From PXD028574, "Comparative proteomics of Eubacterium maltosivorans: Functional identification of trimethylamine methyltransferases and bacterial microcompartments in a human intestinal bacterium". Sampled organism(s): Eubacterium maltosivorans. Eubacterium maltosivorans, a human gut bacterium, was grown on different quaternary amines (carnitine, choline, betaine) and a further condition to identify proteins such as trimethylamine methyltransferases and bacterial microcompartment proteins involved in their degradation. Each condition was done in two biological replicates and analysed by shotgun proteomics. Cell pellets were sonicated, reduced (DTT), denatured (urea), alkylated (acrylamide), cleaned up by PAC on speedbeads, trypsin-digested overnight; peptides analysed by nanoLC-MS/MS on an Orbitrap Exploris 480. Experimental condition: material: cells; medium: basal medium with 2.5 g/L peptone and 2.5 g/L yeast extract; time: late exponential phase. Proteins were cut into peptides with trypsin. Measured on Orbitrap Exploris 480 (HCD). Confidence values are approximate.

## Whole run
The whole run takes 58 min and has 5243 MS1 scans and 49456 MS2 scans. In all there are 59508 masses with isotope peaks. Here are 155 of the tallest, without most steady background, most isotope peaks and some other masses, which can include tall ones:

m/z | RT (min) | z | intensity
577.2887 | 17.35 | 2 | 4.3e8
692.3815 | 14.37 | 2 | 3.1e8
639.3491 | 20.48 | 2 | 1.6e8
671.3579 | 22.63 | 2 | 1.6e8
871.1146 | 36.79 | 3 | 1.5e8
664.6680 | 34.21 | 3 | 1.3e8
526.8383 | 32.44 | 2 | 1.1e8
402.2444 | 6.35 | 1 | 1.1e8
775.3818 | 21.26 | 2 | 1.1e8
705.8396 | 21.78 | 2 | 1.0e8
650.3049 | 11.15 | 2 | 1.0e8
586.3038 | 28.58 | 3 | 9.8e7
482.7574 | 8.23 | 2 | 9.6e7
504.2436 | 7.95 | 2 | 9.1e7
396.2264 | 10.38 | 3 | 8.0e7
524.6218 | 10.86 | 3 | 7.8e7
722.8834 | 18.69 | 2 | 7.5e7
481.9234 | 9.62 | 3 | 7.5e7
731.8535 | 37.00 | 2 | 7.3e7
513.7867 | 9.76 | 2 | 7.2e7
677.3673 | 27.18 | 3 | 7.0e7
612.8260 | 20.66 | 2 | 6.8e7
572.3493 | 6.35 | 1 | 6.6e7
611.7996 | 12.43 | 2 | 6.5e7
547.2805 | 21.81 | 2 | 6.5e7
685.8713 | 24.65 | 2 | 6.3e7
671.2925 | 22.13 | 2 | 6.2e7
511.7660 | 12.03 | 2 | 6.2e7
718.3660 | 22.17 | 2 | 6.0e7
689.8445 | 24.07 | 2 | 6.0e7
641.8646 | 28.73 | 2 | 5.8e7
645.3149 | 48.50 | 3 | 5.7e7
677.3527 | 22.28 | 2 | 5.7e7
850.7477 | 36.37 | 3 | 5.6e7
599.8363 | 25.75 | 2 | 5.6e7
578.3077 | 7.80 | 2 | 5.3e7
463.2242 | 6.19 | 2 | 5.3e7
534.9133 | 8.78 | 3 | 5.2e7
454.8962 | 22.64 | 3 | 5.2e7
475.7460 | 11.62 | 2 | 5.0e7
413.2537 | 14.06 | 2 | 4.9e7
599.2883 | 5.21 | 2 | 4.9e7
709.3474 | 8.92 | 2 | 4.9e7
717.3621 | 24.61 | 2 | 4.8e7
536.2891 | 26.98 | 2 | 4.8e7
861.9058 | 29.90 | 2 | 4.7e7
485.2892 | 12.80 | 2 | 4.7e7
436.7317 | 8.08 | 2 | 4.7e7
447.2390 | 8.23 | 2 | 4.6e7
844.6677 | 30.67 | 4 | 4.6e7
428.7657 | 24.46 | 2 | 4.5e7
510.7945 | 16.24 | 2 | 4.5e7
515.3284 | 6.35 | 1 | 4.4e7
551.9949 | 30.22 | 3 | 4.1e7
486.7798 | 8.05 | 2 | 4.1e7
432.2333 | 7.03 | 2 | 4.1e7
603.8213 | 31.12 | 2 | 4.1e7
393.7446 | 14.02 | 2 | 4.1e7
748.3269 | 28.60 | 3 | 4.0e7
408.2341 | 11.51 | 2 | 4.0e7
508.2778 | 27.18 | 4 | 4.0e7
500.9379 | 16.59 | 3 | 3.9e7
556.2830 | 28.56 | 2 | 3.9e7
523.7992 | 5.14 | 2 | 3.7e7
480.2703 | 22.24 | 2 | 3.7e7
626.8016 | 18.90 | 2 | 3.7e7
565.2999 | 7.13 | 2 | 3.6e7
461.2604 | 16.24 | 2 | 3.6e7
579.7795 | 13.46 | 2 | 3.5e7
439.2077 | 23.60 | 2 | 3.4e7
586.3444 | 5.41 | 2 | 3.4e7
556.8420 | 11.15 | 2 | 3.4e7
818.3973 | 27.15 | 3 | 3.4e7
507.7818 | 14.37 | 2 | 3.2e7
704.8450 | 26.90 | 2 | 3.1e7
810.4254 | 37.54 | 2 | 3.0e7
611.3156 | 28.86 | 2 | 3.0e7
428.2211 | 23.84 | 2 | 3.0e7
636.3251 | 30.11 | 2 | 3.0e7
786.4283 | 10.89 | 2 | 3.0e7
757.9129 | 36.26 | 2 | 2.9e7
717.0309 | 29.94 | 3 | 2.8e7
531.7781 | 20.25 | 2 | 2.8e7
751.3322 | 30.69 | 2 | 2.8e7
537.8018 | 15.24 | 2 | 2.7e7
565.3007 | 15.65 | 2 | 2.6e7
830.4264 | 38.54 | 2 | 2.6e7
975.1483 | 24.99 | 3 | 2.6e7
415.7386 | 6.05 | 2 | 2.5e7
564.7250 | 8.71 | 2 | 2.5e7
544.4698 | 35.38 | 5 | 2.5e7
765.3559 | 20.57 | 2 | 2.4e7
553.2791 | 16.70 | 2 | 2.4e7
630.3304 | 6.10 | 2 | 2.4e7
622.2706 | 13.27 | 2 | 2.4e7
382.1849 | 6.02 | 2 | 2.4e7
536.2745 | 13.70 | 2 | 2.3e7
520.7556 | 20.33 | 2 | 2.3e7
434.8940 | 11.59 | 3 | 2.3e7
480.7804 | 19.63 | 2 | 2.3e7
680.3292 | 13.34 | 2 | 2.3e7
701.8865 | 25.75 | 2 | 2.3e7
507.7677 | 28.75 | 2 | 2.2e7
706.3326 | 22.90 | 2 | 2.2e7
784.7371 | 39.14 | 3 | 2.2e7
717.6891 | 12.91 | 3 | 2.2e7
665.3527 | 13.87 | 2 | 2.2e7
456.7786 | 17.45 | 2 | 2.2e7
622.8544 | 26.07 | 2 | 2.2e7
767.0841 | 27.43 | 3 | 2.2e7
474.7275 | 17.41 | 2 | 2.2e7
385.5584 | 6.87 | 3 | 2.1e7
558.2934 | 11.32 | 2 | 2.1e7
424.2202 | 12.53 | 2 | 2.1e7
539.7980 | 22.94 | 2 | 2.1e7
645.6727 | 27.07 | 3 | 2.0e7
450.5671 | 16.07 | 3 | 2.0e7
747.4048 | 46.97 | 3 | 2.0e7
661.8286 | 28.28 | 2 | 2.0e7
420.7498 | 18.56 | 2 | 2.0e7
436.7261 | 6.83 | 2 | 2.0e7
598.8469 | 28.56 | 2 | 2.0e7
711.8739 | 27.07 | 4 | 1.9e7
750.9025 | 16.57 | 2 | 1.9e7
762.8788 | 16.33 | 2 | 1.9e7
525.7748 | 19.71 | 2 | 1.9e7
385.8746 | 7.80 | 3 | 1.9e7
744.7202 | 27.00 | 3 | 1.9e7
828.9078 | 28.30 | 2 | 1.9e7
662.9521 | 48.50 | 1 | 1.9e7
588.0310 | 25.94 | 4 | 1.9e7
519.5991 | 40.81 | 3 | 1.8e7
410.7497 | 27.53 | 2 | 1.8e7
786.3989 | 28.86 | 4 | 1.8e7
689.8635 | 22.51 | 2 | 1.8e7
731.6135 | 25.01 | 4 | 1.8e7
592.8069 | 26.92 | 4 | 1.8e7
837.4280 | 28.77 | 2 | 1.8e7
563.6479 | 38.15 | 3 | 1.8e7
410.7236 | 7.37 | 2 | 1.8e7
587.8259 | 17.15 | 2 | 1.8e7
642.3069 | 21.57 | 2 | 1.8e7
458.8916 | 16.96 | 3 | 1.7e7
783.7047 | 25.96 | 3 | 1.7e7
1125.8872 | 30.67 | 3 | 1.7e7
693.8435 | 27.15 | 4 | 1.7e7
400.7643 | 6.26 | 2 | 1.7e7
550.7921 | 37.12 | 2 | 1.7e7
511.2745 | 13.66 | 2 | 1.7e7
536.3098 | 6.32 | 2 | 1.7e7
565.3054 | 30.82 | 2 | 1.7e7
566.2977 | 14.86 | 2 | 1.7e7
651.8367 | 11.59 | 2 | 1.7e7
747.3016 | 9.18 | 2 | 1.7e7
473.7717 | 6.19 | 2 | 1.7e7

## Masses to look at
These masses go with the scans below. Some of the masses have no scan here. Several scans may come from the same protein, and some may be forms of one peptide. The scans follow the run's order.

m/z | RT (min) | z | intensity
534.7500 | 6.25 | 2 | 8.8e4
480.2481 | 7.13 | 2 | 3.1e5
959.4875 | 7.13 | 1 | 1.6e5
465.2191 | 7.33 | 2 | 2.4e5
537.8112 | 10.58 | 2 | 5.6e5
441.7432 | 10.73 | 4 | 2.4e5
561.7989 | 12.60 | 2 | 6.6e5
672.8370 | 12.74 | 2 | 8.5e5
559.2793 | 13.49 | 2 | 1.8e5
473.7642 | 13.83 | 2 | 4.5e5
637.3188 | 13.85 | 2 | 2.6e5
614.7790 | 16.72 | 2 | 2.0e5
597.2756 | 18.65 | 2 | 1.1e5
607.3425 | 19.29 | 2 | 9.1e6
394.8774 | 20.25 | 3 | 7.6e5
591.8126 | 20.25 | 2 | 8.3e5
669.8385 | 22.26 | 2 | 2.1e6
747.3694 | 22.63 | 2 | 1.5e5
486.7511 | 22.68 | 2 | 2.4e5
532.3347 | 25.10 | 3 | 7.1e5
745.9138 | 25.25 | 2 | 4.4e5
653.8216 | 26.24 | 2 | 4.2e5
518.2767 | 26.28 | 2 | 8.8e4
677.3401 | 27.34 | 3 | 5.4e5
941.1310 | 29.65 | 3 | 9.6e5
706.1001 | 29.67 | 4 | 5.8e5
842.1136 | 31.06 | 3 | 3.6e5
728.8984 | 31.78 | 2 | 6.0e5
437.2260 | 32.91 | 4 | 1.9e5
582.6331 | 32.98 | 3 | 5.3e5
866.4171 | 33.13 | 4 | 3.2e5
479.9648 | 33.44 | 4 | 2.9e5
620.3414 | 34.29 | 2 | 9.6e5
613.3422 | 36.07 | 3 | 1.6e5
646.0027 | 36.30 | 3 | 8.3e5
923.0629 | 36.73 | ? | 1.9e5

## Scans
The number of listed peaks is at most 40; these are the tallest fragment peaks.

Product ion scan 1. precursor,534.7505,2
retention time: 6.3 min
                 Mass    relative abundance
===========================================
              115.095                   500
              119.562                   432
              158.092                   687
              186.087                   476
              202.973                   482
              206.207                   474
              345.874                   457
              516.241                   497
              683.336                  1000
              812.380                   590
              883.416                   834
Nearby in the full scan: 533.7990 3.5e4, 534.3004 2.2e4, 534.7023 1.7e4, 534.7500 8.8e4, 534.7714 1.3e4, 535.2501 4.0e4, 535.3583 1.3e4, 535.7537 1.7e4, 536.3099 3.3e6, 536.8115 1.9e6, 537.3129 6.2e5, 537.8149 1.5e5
Fragment matches:
683.336 → y(7)
812.380 → y(8)
883.416 → y(9)
186.087 → b(2)
158.092 → a(2)
Proposed peptide: NAAESGGSFTK - 90%

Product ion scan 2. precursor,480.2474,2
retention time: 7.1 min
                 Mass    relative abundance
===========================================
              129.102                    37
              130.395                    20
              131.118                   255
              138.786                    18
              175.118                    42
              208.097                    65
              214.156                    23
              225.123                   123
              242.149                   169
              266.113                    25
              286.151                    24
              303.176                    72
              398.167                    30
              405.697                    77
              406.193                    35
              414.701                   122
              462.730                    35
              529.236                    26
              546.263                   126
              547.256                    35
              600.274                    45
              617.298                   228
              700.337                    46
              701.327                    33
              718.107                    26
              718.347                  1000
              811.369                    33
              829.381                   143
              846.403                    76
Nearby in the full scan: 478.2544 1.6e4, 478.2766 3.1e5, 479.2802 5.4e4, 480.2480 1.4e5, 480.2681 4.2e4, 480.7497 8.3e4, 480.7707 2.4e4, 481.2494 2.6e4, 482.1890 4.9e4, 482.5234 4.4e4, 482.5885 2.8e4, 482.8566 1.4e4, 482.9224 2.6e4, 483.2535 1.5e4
Fragment matches:
175.118 → y(1)
303.176 → y(2)
546.263 → y(4)
617.298 → y(5)
718.347 → y(6)
846.403 → y(7)
242.149 → b(2)
286.151 → y(2)-NH3
529.236 → y(4)-NH3
600.274 → y(5)-NH3
700.337 → y(6)-H2O
829.381 → y(7)-NH3
414.701 → y(7)-H2O++
225.123 → b(2)-NH3
214.156 → a(2)
Proposed peptide: LQTANEQR - 99%

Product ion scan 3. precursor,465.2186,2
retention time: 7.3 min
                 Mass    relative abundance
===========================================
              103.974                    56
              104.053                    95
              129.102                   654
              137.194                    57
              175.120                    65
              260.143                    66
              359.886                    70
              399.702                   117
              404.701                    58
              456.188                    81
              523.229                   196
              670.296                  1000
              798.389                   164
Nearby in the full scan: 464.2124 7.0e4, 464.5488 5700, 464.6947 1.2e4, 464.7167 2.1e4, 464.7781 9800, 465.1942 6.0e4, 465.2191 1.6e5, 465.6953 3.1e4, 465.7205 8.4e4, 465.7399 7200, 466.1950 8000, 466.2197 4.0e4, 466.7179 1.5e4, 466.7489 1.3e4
Fragment matches:
175.120 → y(1)
523.229 → y(4)
670.296 → y(5)
798.389 → y(6)
399.702 → y(6)++
260.143 → b(2)
104.053 → imm M
Proposed peptide: MKFSC(+71.04)SR - 70%; or none of these - 30%

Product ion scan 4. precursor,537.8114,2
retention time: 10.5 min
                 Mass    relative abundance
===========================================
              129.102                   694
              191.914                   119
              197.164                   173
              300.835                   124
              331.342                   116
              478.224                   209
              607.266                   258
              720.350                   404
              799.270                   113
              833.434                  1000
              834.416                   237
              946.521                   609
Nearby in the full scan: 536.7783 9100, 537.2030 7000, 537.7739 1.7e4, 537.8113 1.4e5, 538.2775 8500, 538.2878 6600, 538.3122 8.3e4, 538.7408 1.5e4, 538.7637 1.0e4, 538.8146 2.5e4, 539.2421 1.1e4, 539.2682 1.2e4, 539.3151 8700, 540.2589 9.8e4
Fragment matches:
478.224 → y(4)
607.266 → y(5)
720.350 → y(6)
833.434 → y(7)
946.521 → y(8)
Proposed peptide: KLLLESSER - 99%

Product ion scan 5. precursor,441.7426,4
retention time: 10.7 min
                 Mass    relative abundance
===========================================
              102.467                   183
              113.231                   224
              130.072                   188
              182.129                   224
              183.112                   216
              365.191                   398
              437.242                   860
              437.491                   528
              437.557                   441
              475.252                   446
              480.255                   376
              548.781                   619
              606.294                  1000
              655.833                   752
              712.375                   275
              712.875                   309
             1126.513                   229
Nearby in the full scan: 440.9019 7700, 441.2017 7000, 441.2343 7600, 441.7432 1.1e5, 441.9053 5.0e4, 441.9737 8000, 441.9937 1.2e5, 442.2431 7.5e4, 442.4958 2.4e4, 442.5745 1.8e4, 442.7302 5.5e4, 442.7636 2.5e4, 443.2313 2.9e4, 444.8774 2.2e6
Fragment matches:
480.255 → y(8)++
548.781 → y(9)++
606.294 → y(10)++
655.833 → y(11)++
437.557 → y(11)+++
712.375 → y(12)++
475.252 → y(12)+++
437.242 → p-H2O++++
437.491 → p-NH3++++
712.875 → y(12)++ M+1
Proposed peptide: QVILVDHNERGQSIR - 90%

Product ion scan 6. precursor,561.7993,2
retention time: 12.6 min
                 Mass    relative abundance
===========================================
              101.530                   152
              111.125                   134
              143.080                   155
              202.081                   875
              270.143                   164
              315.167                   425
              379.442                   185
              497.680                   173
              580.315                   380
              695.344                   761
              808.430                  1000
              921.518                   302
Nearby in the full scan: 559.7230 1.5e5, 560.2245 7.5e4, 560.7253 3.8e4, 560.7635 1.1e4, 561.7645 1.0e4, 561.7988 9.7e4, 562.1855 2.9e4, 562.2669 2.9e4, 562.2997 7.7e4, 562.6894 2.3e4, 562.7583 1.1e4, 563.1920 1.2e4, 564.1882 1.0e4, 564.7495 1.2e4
Fragment matches:
580.315 → y(4)
695.344 → y(5)
808.430 → y(6)
921.518 → y(7)
202.081 → b(2)
315.167 → b(3)
Proposed peptide: SNLLDYNRK - 99%

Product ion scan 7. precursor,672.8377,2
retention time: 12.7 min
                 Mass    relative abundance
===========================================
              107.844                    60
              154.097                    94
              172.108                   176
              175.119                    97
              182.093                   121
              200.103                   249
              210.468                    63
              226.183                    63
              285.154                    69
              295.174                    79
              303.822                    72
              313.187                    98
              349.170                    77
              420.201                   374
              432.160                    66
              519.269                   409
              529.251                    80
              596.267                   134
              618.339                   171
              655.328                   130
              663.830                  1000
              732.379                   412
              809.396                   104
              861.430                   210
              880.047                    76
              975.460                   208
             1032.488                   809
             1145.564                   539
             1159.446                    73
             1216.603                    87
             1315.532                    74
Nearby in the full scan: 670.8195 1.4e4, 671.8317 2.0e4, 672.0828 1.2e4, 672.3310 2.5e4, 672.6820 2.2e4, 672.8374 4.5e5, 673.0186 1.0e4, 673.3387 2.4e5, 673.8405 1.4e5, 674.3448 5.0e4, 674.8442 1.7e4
Fragment matches:
175.119 → y(1)
349.170 → y(2)
420.201 → y(3)
519.269 → y(4)
618.339 → y(5)
732.379 → y(6)
861.430 → y(7)
975.460 → y(8)
1032.488 → y(9)
1145.564 → y(10)
1216.603 → y(11)
200.103 → b(2)
313.187 → b(3)
182.093 → b(2)-H2O
295.174 → b(3)-H2O
596.267 → b(6)-NH3
172.108 → a(2)
663.830 → p-H2O++
285.154 → internal-LGN
Proposed peptide: QALGNENVVAC(+71.04)R - 90%

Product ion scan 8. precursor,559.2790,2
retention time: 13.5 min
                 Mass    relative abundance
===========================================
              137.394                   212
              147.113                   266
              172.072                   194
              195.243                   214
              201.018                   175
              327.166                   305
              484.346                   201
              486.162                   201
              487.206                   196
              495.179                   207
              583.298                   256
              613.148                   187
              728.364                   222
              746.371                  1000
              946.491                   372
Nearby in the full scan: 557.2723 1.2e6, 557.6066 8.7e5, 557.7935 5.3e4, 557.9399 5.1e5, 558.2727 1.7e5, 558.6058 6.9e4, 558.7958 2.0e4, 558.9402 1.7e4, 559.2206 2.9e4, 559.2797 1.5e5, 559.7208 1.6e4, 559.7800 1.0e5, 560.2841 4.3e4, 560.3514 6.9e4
Fragment matches:
147.113 → y(1)
746.371 → y(6)
946.491 → y(8)
172.072 → b(2)
728.364 → y(6)-H2O
Proposed peptide: GNSLYTATYK - 90%

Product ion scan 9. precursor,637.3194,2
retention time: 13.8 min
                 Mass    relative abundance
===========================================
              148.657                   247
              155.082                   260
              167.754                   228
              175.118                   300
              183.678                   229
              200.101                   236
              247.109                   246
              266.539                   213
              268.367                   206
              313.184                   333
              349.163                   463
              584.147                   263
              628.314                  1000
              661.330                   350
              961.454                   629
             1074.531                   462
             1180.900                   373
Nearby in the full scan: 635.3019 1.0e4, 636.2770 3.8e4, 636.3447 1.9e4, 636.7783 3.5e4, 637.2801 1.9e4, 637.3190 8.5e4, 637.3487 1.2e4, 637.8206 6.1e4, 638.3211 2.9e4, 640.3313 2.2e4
Against scan 7, the neutral mass is about 71.04 Da lighter. Recurring here: that scan's b(2), b(3) and y(1). Moved by the same mass: that scan's y(3) to 349.163, y(9) to 961.454, y(10) to 1074.531.
Fragment matches:
175.118 → y(1)
349.163 → y(3)
961.454 → y(9)
1074.531 → y(10)
200.101 → b(2)
313.184 → b(3)
628.314 → p-H2O++
Proposed peptide: QALGNENVVACR - 90%

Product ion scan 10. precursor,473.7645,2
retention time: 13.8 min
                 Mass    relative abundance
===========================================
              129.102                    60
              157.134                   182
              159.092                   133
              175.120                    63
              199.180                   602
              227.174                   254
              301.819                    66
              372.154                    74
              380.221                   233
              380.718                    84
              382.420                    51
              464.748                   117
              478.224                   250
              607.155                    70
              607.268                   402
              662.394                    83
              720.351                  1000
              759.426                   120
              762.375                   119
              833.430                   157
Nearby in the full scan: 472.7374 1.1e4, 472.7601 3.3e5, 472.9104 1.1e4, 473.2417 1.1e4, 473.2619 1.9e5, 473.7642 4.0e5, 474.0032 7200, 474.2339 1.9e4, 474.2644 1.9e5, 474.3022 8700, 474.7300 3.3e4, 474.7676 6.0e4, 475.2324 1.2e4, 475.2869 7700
Against scan 4, this peptide measures about 128.09 Da lighter. Shared peaks include that scan's y(4), y(5), y(6) and y(7).
Fragment matches:
175.120 → y(1)
478.224 → y(4)
607.268 → y(5)
720.351 → y(6)
833.430 → y(7)
227.174 → b(2)
199.180 → a(2)
Proposed peptide: LLLESSER - 99%

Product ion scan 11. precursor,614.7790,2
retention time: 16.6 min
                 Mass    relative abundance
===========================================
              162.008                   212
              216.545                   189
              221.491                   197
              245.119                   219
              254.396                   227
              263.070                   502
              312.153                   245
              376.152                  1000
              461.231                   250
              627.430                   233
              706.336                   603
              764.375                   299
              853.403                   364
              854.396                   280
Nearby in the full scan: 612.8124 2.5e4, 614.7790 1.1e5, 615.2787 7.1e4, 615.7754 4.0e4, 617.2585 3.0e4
Fragment matches:
461.231 → y(5)
706.336 → y(8)
853.403 → y(9)
263.070 → b(2)
376.152 → b(3)
312.153 → b(3)-CH4SO
Proposed peptide: M(+15.99)DLFGSTGKADA - 90%

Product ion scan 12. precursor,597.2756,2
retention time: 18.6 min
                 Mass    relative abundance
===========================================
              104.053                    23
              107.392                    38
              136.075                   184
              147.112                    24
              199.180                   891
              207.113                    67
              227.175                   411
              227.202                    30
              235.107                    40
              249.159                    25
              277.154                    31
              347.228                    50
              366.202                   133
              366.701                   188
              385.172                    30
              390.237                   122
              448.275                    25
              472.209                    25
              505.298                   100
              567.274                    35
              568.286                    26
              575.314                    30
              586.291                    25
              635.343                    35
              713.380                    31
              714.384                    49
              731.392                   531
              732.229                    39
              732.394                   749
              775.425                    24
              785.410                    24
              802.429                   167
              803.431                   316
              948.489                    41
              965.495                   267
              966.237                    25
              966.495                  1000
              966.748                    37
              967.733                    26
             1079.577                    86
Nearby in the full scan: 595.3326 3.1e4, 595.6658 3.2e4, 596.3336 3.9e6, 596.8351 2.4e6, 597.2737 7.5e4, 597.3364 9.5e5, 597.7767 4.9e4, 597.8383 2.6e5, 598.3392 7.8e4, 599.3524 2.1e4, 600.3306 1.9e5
Fragment matches:
575.314 → y(5)
775.425 → y(7)
104.053 → imm M
Proposed peptide: GDMDSITIGER - 60%; or none of these - 40%
Likely co-fragmented peptide: IIYAPEGTSLK, 2+, precursor 596.33. Ions: y(1) 147.112, b(2) 227.175, y(3) 347.228, b(3) 390.237, y(4) 448.275, y(5) 505.298, y(7) 731.392, y(8) 802.429, y(9) 965.495

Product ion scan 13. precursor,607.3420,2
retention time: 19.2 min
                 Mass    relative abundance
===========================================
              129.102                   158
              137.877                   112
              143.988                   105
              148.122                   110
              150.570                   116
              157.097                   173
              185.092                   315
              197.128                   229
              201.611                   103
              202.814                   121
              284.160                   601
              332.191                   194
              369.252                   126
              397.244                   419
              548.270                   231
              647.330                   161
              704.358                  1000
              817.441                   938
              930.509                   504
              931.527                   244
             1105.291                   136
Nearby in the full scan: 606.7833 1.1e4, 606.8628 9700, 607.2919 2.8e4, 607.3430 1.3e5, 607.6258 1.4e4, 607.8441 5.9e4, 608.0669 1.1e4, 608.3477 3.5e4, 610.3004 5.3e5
Fragment matches:
332.191 → y(4)
548.270 → y(6)
647.330 → y(7)
704.358 → y(8)
817.441 → y(9)
930.509 → y(10)
185.092 → b(2)
284.160 → b(3)
397.244 → b(4)
129.102 → y(1)-H2O
157.097 → a(2)
369.252 → a(4)
197.128 → internal-PV
Proposed peptide: SPVILGVSEGAGK - 99%

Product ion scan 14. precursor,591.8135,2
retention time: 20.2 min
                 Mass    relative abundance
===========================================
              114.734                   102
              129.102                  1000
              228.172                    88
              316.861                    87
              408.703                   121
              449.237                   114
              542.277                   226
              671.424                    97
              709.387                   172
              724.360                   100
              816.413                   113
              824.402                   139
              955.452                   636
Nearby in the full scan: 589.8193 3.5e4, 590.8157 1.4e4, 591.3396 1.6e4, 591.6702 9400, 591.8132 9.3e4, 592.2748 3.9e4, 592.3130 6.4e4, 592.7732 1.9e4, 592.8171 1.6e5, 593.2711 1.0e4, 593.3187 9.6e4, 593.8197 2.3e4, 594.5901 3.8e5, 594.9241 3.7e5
Fragment matches:
449.237 → y(5)
709.387 → y(7)
824.402 → y(8)
955.452 → y(9)
542.277 → y(10)++
228.172 → b(2)
129.102 → y(1)-H2O
Proposed peptide: VKMDLFGSTGK - 99%

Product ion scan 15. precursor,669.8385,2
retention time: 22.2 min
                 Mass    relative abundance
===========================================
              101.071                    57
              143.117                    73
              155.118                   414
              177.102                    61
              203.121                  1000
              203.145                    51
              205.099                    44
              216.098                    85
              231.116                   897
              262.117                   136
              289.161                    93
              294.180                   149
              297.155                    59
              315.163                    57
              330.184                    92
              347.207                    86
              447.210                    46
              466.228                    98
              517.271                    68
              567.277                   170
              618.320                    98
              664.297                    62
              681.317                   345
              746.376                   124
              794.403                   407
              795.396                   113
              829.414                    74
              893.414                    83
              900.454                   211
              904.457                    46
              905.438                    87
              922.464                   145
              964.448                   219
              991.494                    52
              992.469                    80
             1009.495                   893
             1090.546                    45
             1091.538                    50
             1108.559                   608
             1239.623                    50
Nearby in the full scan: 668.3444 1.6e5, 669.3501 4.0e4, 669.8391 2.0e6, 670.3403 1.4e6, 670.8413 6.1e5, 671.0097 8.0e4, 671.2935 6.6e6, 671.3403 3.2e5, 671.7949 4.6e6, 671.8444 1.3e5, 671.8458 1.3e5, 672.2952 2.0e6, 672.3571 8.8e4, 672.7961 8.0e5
Fragment matches:
294.180 → y(2)
466.228 → y(4)
567.277 → y(5)
681.317 → y(6)
794.403 → y(7)
922.464 → y(8)
1009.495 → y(9)
1108.559 → y(10)
231.116 → b(2)
330.184 → b(3)
664.297 → y(6)-NH3
904.457 → y(8)-H2O
905.438 → y(8)-NH3
991.494 → y(9)-H2O
992.469 → y(9)-NH3
1090.546 → y(10)-H2O
1091.538 → y(10)-NH3
203.121 → a(2)
216.098 → internal-SQ
297.155 → internal-VSQ-H2O
315.163 → internal-VSQ
101.071 → imm Q
Proposed peptide: VMVSQINTGDFK - 99%
Likely co-fragmented peptide: GFGIAM(+15.99)QTLDGGR, 2+, precursor 669.83. Ions: b(2) 205.099, b(3) 262.117, y(3) 289.161, y(5) 517.271, y(6) 618.320, y(7) 746.376, y(8) 893.414, y(9) 964.448

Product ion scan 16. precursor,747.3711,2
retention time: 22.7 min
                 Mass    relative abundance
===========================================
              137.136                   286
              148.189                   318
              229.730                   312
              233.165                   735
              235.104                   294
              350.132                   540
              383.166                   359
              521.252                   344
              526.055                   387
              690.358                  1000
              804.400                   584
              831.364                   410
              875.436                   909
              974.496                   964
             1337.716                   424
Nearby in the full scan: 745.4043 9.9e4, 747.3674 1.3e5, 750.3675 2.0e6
Fragment matches:
875.436 → y(8)
974.496 → y(9)
235.104 → b(2)
350.132 → b(3)
690.358 → b(7)
804.400 → b(8)
Proposed peptide: SFDAVVANPPYSAR - 90%

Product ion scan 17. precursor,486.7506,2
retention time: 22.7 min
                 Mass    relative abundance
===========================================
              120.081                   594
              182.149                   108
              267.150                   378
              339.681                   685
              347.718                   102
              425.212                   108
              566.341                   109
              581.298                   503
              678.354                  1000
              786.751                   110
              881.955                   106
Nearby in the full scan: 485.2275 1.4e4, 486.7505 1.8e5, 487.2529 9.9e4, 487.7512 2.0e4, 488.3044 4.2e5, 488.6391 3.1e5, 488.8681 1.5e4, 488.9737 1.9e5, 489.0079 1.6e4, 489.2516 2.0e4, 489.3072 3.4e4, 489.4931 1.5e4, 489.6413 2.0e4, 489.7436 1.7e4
Fragment matches:
425.212 → y(3)
581.298 → y(5)
678.354 → y(6)
339.681 → y(6)++
267.150 → a(2)
120.081 → imm F
Proposed peptide: FFPGVYSR - 90%

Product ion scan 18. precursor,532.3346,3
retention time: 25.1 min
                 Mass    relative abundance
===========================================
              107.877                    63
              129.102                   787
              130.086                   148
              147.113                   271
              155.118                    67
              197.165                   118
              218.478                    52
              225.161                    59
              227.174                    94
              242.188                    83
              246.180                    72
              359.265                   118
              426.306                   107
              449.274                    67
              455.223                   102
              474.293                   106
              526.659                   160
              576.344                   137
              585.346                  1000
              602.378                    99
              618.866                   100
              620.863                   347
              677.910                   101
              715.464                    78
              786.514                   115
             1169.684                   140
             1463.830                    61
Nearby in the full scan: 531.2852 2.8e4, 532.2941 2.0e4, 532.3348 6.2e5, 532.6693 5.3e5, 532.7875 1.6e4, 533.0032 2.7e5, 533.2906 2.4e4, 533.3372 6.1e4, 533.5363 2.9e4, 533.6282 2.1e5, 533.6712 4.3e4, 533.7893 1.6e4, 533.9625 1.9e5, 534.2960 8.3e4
Fragment matches:
147.113 → y(1)
246.180 → y(2)
359.265 → y(3)
474.293 → y(4)
602.378 → y(5)
715.464 → y(6)
786.514 → y(7)
1169.684 → y(11)
585.346 → y(11)++
620.863 → y(12)++
242.188 → b(2)
426.306 → b(4)
618.866 → b(12)++
129.102 → y(1)-H2O
130.086 → y(1)-NH3
449.274 → y(8)-NH3++
576.344 → y(11)-H2O++
225.161 → b(2)-NH3
526.659 → p-NH3+++
227.174 → internal-LL
455.223 → internal-PGTQA
Proposed peptide: KLLAPGTQAIKDIVK - 99%

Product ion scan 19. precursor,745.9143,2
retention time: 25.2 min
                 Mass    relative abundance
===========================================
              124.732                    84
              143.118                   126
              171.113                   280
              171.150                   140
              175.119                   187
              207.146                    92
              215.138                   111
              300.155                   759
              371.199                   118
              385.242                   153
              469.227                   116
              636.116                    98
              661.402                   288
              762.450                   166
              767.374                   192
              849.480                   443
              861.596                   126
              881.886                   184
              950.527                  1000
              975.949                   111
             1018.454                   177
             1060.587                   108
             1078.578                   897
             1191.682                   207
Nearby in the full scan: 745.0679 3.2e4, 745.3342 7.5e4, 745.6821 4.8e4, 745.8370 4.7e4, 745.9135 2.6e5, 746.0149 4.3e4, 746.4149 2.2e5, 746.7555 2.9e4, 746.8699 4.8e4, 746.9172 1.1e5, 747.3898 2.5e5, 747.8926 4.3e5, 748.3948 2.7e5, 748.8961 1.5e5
Fragment matches:
175.119 → y(1)
661.402 → y(5)
762.450 → y(6)
849.480 → y(7)
950.527 → y(8)
1078.578 → y(9)
1191.682 → y(10)
171.113 → b(2)
300.155 → b(3)
143.118 → a(2)
Proposed peptide: VAEIQTSTPLYLR - 99%

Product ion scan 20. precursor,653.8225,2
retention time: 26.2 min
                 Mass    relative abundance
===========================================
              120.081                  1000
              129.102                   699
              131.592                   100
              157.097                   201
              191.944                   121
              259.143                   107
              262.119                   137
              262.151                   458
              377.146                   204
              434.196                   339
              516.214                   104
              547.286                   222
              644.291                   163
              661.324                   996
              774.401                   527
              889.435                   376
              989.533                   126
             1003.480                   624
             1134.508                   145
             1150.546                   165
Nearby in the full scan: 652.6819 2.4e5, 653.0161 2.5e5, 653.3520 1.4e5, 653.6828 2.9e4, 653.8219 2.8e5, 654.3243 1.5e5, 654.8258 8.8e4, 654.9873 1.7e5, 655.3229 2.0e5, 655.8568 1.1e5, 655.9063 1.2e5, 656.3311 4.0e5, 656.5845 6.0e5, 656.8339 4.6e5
Fragment matches:
262.151 → y(2)
434.196 → y(4)
547.286 → y(5)
661.324 → y(6)
774.401 → y(7)
889.435 → y(8)
1003.480 → y(9)
1150.546 → y(10)
157.097 → b(2)
644.291 → y(6)-NH3
516.214 → b(5)-NH3
129.102 → a(2)
262.119 → internal-FN
377.146 → internal-FND
120.081 → imm F
Proposed peptide: GVFNDINLGDSR - 99%

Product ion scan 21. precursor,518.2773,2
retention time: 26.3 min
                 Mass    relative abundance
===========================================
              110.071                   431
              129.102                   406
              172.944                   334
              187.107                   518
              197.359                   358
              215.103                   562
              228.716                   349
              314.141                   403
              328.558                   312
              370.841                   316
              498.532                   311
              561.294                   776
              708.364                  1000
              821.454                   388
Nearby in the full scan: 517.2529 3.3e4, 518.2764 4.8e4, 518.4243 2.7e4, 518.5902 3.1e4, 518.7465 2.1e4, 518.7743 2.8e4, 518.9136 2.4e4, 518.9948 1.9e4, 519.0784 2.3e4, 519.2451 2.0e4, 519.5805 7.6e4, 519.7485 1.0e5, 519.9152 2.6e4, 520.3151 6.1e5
Fragment matches:
561.294 → y(5)
708.364 → y(6)
821.454 → y(7)
215.103 → b(2)
187.107 → a(2)
Proposed peptide: DVLFIDASR - 90%

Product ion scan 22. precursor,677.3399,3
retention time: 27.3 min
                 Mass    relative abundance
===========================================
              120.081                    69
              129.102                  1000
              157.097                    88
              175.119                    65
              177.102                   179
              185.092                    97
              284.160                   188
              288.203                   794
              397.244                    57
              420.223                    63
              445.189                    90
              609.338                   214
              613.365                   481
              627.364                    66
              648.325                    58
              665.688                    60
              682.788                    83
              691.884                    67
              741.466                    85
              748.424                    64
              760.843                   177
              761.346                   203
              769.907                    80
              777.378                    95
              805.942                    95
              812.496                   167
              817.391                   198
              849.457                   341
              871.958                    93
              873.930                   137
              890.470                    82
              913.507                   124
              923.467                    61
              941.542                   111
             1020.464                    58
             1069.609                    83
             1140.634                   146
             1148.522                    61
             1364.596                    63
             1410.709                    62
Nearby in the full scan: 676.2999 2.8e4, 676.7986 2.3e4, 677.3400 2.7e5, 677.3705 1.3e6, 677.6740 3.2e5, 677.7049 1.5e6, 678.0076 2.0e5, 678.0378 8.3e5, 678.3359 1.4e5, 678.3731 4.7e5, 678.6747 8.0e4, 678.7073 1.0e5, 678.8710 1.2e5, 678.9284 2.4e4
Fragment matches:
1020.464 → y(8)
1148.522 → y(10)
1364.596 → y(12)
760.843 → y(14)++
817.391 → y(15)++
873.930 → y(16)++
923.467 → y(17)++
648.325 → y(18)+++
185.092 → b(2)
284.160 → b(3)
397.244 → b(4)
129.102 → y(1)-H2O
157.097 → a(2)
761.346 → y(14)++ M+1
Proposed peptide: SPVILGVSEGAGKYMC(+71.04)GYK - 35%; or none of these - 65%

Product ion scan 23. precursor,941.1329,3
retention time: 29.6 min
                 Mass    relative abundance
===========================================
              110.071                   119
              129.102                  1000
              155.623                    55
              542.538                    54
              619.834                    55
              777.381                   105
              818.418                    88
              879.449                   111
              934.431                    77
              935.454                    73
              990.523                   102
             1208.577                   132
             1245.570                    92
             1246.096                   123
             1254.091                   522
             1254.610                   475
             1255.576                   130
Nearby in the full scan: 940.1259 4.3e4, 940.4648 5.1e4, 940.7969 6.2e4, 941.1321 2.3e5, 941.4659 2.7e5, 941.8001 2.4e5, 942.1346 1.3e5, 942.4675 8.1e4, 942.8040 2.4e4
Fragment matches:
818.418 → y(7)
1208.577 → y(11)
934.431 → y(16)++
1254.091 → y(22)++
619.834 → b(11)++
129.102 → y(1)-H2O
1245.570 → y(22)-NH3++
935.454 → p-NH3+++
110.071 → imm H
Proposed peptide: SVKPQVSDLHFNNFSMATEQDSVLK - 90%

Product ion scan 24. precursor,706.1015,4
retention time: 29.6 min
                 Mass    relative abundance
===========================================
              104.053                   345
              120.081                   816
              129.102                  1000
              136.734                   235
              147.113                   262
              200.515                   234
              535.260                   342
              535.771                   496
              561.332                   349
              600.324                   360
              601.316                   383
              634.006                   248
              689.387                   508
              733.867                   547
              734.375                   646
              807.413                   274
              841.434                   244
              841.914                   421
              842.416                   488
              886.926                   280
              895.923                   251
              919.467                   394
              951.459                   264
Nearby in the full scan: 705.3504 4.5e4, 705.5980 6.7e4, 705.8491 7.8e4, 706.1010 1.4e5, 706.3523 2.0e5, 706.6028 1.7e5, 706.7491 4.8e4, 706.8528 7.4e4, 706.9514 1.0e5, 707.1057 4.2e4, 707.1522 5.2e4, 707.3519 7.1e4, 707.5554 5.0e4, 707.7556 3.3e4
Fragment matches:
147.113 → y(1)
561.332 → y(5)
689.387 → y(6)
919.467 → y(8)
841.434 → b(8)
733.867 → b(13)++
807.413 → b(14)++
129.102 → y(1)-H2O
841.914 → b(15)-H2O++
842.416 → b(15)-NH3++
104.053 → imm M
120.081 → imm F
734.375 → b(13)++ M+1
Proposed peptide: SVKPQVSDLHFNNFSMATEQDSVLK - 90%

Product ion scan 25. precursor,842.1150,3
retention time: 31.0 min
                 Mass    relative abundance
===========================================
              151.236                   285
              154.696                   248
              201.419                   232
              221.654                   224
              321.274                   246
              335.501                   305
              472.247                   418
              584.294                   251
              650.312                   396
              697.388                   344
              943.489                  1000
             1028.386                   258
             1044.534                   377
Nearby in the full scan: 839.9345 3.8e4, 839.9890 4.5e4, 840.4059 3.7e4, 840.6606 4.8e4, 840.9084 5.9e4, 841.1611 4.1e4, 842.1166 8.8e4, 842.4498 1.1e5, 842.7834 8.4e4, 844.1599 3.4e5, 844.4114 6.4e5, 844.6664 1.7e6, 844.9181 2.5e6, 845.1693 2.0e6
Fragment matches:
650.312 → y(5)
943.489 → y(8)
472.247 → y(8)++
1044.534 → y(9)
697.388 → b(7)
Proposed peptide: VGAENIIISNTPIGTTPPVPENYK - 60%; or none of these - 40%

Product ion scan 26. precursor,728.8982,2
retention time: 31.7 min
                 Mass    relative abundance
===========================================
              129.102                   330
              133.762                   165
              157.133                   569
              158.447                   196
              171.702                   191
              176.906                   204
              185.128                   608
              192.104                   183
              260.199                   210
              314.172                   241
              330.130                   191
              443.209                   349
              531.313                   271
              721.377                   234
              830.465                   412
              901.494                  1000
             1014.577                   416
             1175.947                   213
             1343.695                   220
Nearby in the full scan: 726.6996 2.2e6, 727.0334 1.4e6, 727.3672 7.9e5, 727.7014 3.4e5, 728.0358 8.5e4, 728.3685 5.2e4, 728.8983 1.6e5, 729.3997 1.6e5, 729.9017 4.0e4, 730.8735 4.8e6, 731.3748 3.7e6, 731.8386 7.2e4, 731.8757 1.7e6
Fragment matches:
260.199 → y(2)
531.313 → y(5)
830.465 → y(8)
901.494 → y(9)
1014.577 → y(10)
1343.695 → y(13)
185.128 → b(2)
314.172 → b(3)
443.209 → b(4)
129.102 → y(1)-H2O
157.133 → a(2)
330.130 → internal-AEE
Proposed peptide: IAEELADIAGVDLK - 99%

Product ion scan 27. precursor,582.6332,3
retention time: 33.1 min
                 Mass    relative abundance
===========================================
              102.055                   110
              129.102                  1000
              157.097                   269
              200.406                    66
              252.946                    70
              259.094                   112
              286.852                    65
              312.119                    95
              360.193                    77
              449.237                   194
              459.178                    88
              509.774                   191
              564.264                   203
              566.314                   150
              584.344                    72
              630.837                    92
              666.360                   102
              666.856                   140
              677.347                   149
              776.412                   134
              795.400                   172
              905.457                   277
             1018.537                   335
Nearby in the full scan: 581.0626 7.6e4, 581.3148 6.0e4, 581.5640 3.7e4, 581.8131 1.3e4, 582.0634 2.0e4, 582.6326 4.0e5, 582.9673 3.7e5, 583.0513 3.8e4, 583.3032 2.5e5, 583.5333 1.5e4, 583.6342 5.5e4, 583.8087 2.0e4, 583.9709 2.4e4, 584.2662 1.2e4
Fragment matches:
449.237 → y(3)
564.264 → y(4)
677.347 → y(5)
776.412 → y(6)
905.457 → y(7)
1018.537 → y(8)
509.774 → y(8)++
566.314 → y(9)++
630.837 → y(10)++
666.360 → y(11)++
795.400 → y(13)++
157.097 → b(2)
129.102 → a(2)
259.094 → internal-EE
102.055 → imm E
666.856 → y(11)++ M+1
Proposed peptide: GVEEAEIIEVIDHHR - 99%

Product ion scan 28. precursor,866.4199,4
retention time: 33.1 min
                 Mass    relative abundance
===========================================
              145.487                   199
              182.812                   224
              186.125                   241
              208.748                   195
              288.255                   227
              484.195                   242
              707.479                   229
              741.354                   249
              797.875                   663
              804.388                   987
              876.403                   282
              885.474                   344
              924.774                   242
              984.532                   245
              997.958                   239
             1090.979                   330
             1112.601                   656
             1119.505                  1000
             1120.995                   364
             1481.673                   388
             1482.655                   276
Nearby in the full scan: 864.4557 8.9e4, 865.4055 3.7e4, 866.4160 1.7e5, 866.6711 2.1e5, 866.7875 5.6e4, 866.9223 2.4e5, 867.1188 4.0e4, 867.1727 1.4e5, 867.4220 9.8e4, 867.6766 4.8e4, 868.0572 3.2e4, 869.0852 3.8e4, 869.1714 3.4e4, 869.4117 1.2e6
Fragment matches:
804.388 → y(6)
1481.673 → y(13)
797.875 → y(14)++
997.958 → y(18)++
1090.979 → y(20)++
1119.505 → y(21)++
186.125 → b(2)
885.474 → b(9)
984.532 → b(10)
1112.601 → b(12)
Proposed peptide: GKGLSLEAEVGAIGGEEDGVIGTGEFADPEEC(+71.04)KK - 35%; or none of these - 65%

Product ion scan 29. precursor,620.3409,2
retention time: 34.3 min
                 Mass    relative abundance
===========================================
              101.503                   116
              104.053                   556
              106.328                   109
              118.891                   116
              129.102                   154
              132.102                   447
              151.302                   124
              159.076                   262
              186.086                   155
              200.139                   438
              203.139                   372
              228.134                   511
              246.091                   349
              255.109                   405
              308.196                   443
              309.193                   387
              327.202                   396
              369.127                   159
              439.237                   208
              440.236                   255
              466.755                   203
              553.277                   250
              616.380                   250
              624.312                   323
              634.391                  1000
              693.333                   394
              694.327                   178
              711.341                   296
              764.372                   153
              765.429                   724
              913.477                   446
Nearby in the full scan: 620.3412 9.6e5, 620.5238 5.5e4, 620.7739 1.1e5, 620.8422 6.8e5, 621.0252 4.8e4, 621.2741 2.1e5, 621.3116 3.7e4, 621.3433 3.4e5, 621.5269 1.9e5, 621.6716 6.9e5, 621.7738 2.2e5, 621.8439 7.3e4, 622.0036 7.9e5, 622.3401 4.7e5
Fragment matches:
132.102 → y(1)
203.139 → y(2)
913.477 → y(9)
228.134 → b(2)
327.202 → b(3)
634.391 → b(6)
765.429 → b(7)
309.193 → b(3)-H2O
616.380 → b(6)-H2O
200.139 → a(2)
159.076 → internal-AS
186.086 → internal-NA
246.091 → internal-MN
308.196 → internal-PPL
439.237 → internal-PPLM
553.277 → internal-PPLMN
624.312 → internal-PPLMNA
104.053 → imm M
Proposed peptide: QVVPPLMNASAL - 99%

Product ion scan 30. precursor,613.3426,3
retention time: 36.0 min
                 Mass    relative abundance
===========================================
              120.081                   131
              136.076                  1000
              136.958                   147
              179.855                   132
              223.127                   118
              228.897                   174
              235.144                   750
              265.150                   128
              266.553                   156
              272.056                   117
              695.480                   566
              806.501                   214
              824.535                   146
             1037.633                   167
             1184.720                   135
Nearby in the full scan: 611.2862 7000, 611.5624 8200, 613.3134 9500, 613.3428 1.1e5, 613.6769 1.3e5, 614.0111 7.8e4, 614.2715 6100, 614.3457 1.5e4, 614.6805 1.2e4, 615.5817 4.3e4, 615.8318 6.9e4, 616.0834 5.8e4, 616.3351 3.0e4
Fragment matches:
695.480 → y(6)
824.535 → y(7)
1037.633 → y(9)
1184.720 → y(10)
806.501 → y(7)-H2O
235.144 → a(2)
120.081 → imm F
136.076 → imm Y
Proposed peptide: YVLDYFNVEPPKLIK - 90%

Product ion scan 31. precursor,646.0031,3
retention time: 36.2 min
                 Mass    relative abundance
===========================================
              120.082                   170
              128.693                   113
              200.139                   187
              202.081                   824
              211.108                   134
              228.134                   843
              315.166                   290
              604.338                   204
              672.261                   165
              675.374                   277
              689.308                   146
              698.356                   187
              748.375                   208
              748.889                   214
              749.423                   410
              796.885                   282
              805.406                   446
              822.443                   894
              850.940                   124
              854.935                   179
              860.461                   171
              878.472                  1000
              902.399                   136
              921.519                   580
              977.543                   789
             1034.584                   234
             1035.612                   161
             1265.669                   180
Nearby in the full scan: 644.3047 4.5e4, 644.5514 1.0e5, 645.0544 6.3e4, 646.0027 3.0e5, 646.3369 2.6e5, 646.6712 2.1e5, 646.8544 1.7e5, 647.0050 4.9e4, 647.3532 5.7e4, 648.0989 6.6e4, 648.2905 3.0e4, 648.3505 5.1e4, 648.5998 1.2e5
Fragment matches:
604.338 → y(5)
675.374 → y(6)
822.443 → y(7)
921.519 → y(8)
1034.584 → y(9)
1265.669 → y(11)
748.375 → y(13)++
805.406 → y(14)++
854.935 → y(15)++
228.134 → b(2)
902.399 → b(8)
796.885 → y(14)-NH3++
211.108 → b(2)-NH3
200.139 → a(2)
315.166 → internal-VNT
120.082 → imm F
Proposed peptide: INVNTECQLVFAEATRK - 99%

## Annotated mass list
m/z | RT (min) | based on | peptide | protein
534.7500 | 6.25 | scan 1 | NAAESGGSFTK | ygeW
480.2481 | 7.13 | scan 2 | LQTANEQR | fba
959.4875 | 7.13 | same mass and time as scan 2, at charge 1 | LQTANEQR | fba
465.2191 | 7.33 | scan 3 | MKFSC(+71.04)SR (uncertain) | dnaN, if the peptide is right
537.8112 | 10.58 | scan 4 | KLLLESSER | dnaN
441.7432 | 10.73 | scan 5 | QVILVDHNERGQSIR | inorganic diphosphatase (A0A4P9CE84)
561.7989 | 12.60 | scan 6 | SNLLDYNRK | inorganic diphosphatase (A0A4P9CE84)
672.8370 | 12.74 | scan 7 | QALGNENVVAC(+71.04)R | inorganic diphosphatase (A0A4P9CE84)
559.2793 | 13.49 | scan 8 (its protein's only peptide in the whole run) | GNSLYTATYK | Uncharacterized protein (A0A4P9C9E7) (rests on one peptide)
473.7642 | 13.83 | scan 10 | LLLESSER | dnaN
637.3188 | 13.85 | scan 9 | QALGNENVVACR | inorganic diphosphatase (A0A4P9CE84)
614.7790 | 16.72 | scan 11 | M(+15.99)DLFGSTGKADA | fba
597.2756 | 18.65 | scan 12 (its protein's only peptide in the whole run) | GDMDSITIGER (uncertain) | Gamma carbonic anhydrase family protein (A0A4P9CD02), if the peptide is right (rests on one peptide)
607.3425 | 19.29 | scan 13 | SPVILGVSEGAGK | fba
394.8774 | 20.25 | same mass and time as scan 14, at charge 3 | VKMDLFGSTGK | fba
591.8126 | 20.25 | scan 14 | VKMDLFGSTGK | fba
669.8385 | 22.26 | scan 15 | VMVSQINTGDFK | inorganic diphosphatase (A0A4P9CE84)
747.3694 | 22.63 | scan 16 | SFDAVVANPPYSAR | site-specific DNA-methyltransferase (adenine-specific) (A0A4P9CBR3)
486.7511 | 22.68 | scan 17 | FFPGVYSR | inorganic diphosphatase (A0A4P9CE84)
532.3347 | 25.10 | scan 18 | KLLAPGTQAIKDIVK | fba
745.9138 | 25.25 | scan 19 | VAEIQTSTPLYLR | inorganic diphosphatase (A0A4P9CE84)
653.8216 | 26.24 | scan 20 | GVFNDINLGDSR | site-specific DNA-methyltransferase (adenine-specific) (A0A4P9CBR3)
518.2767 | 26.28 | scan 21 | DVLFIDASR | site-specific DNA-methyltransferase (adenine-specific) (A0A4P9CBR3)
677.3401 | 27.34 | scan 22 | SPVILGVSEGAGKYMC(+71.04)GYK (only a guess) | fba, if the peptide is right
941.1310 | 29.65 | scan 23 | SVKPQVSDLHFNNFSMATEQDSVLK | inorganic diphosphatase (A0A4P9CE84)
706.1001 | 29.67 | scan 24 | SVKPQVSDLHFNNFSMATEQDSVLK | inorganic diphosphatase (A0A4P9CE84)
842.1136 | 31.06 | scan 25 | VGAENIIISNTPIGTTPPVPENYK (uncertain) | inorganic diphosphatase (A0A4P9CE84), if the peptide is right
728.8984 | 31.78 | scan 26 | IAEELADIAGVDLK | inorganic diphosphatase (A0A4P9CE84)
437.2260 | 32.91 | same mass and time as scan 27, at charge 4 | GVEEAEIIEVIDHHR | inorganic diphosphatase (A0A4P9CE84)
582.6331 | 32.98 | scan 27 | GVEEAEIIEVIDHHR | inorganic diphosphatase (A0A4P9CE84)
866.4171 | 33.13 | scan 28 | GKGLSLEAEVGAIGGEEDGVIGTGEFADPEEC(+71.04)KK (only a guess) | fba, if the peptide is right
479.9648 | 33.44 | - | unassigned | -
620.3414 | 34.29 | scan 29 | QVVPPLMNASAL | inorganic diphosphatase (A0A4P9CE84)
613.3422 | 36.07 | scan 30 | YVLDYFNVEPPKLIK | inorganic diphosphatase (A0A4P9CE84)
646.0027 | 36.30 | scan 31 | INVNTECQLVFAEATRK | fba
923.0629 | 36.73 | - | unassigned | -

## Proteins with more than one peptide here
- Scans 2, 11, 13, 14, 18 and 31: 6 peptides of Fructose-1,6-bisphosphate aldolase, class II (fba, A0A4P9CD99). These scans cover residues 34-54, 228-244 and 261-289 of its 289 residues. Scans 22 and 28 may belong here too.
- Scans 4 and 10: 2 peptides of Beta sliding clamp (dnaN, A0A4P9C9Z4). These scans cover residues 261-269 of its 371 residues. Scan 3 may belong here too.
- Scans 5, 6, 7, 9, 15, 17, 19, 23, 24, 26, 27, 29 and 30: 11 peptides of inorganic diphosphatase (CPZ25_018565, A0A4P9CE84). These scans cover residues 29-40, 50-89, 292-343, 396-409, 445-456, 519-526 and 529-540 of its 540 residues. Scan 25 may belong here too.
- Scans 16, 20 and 21: 3 peptides of site-specific DNA-methyltransferase (adenine-specific) (CPZ25_012900, A0A4P9CBR3). These scans cover residues 138-149, 313-326 and 428-436 of its 533 residues.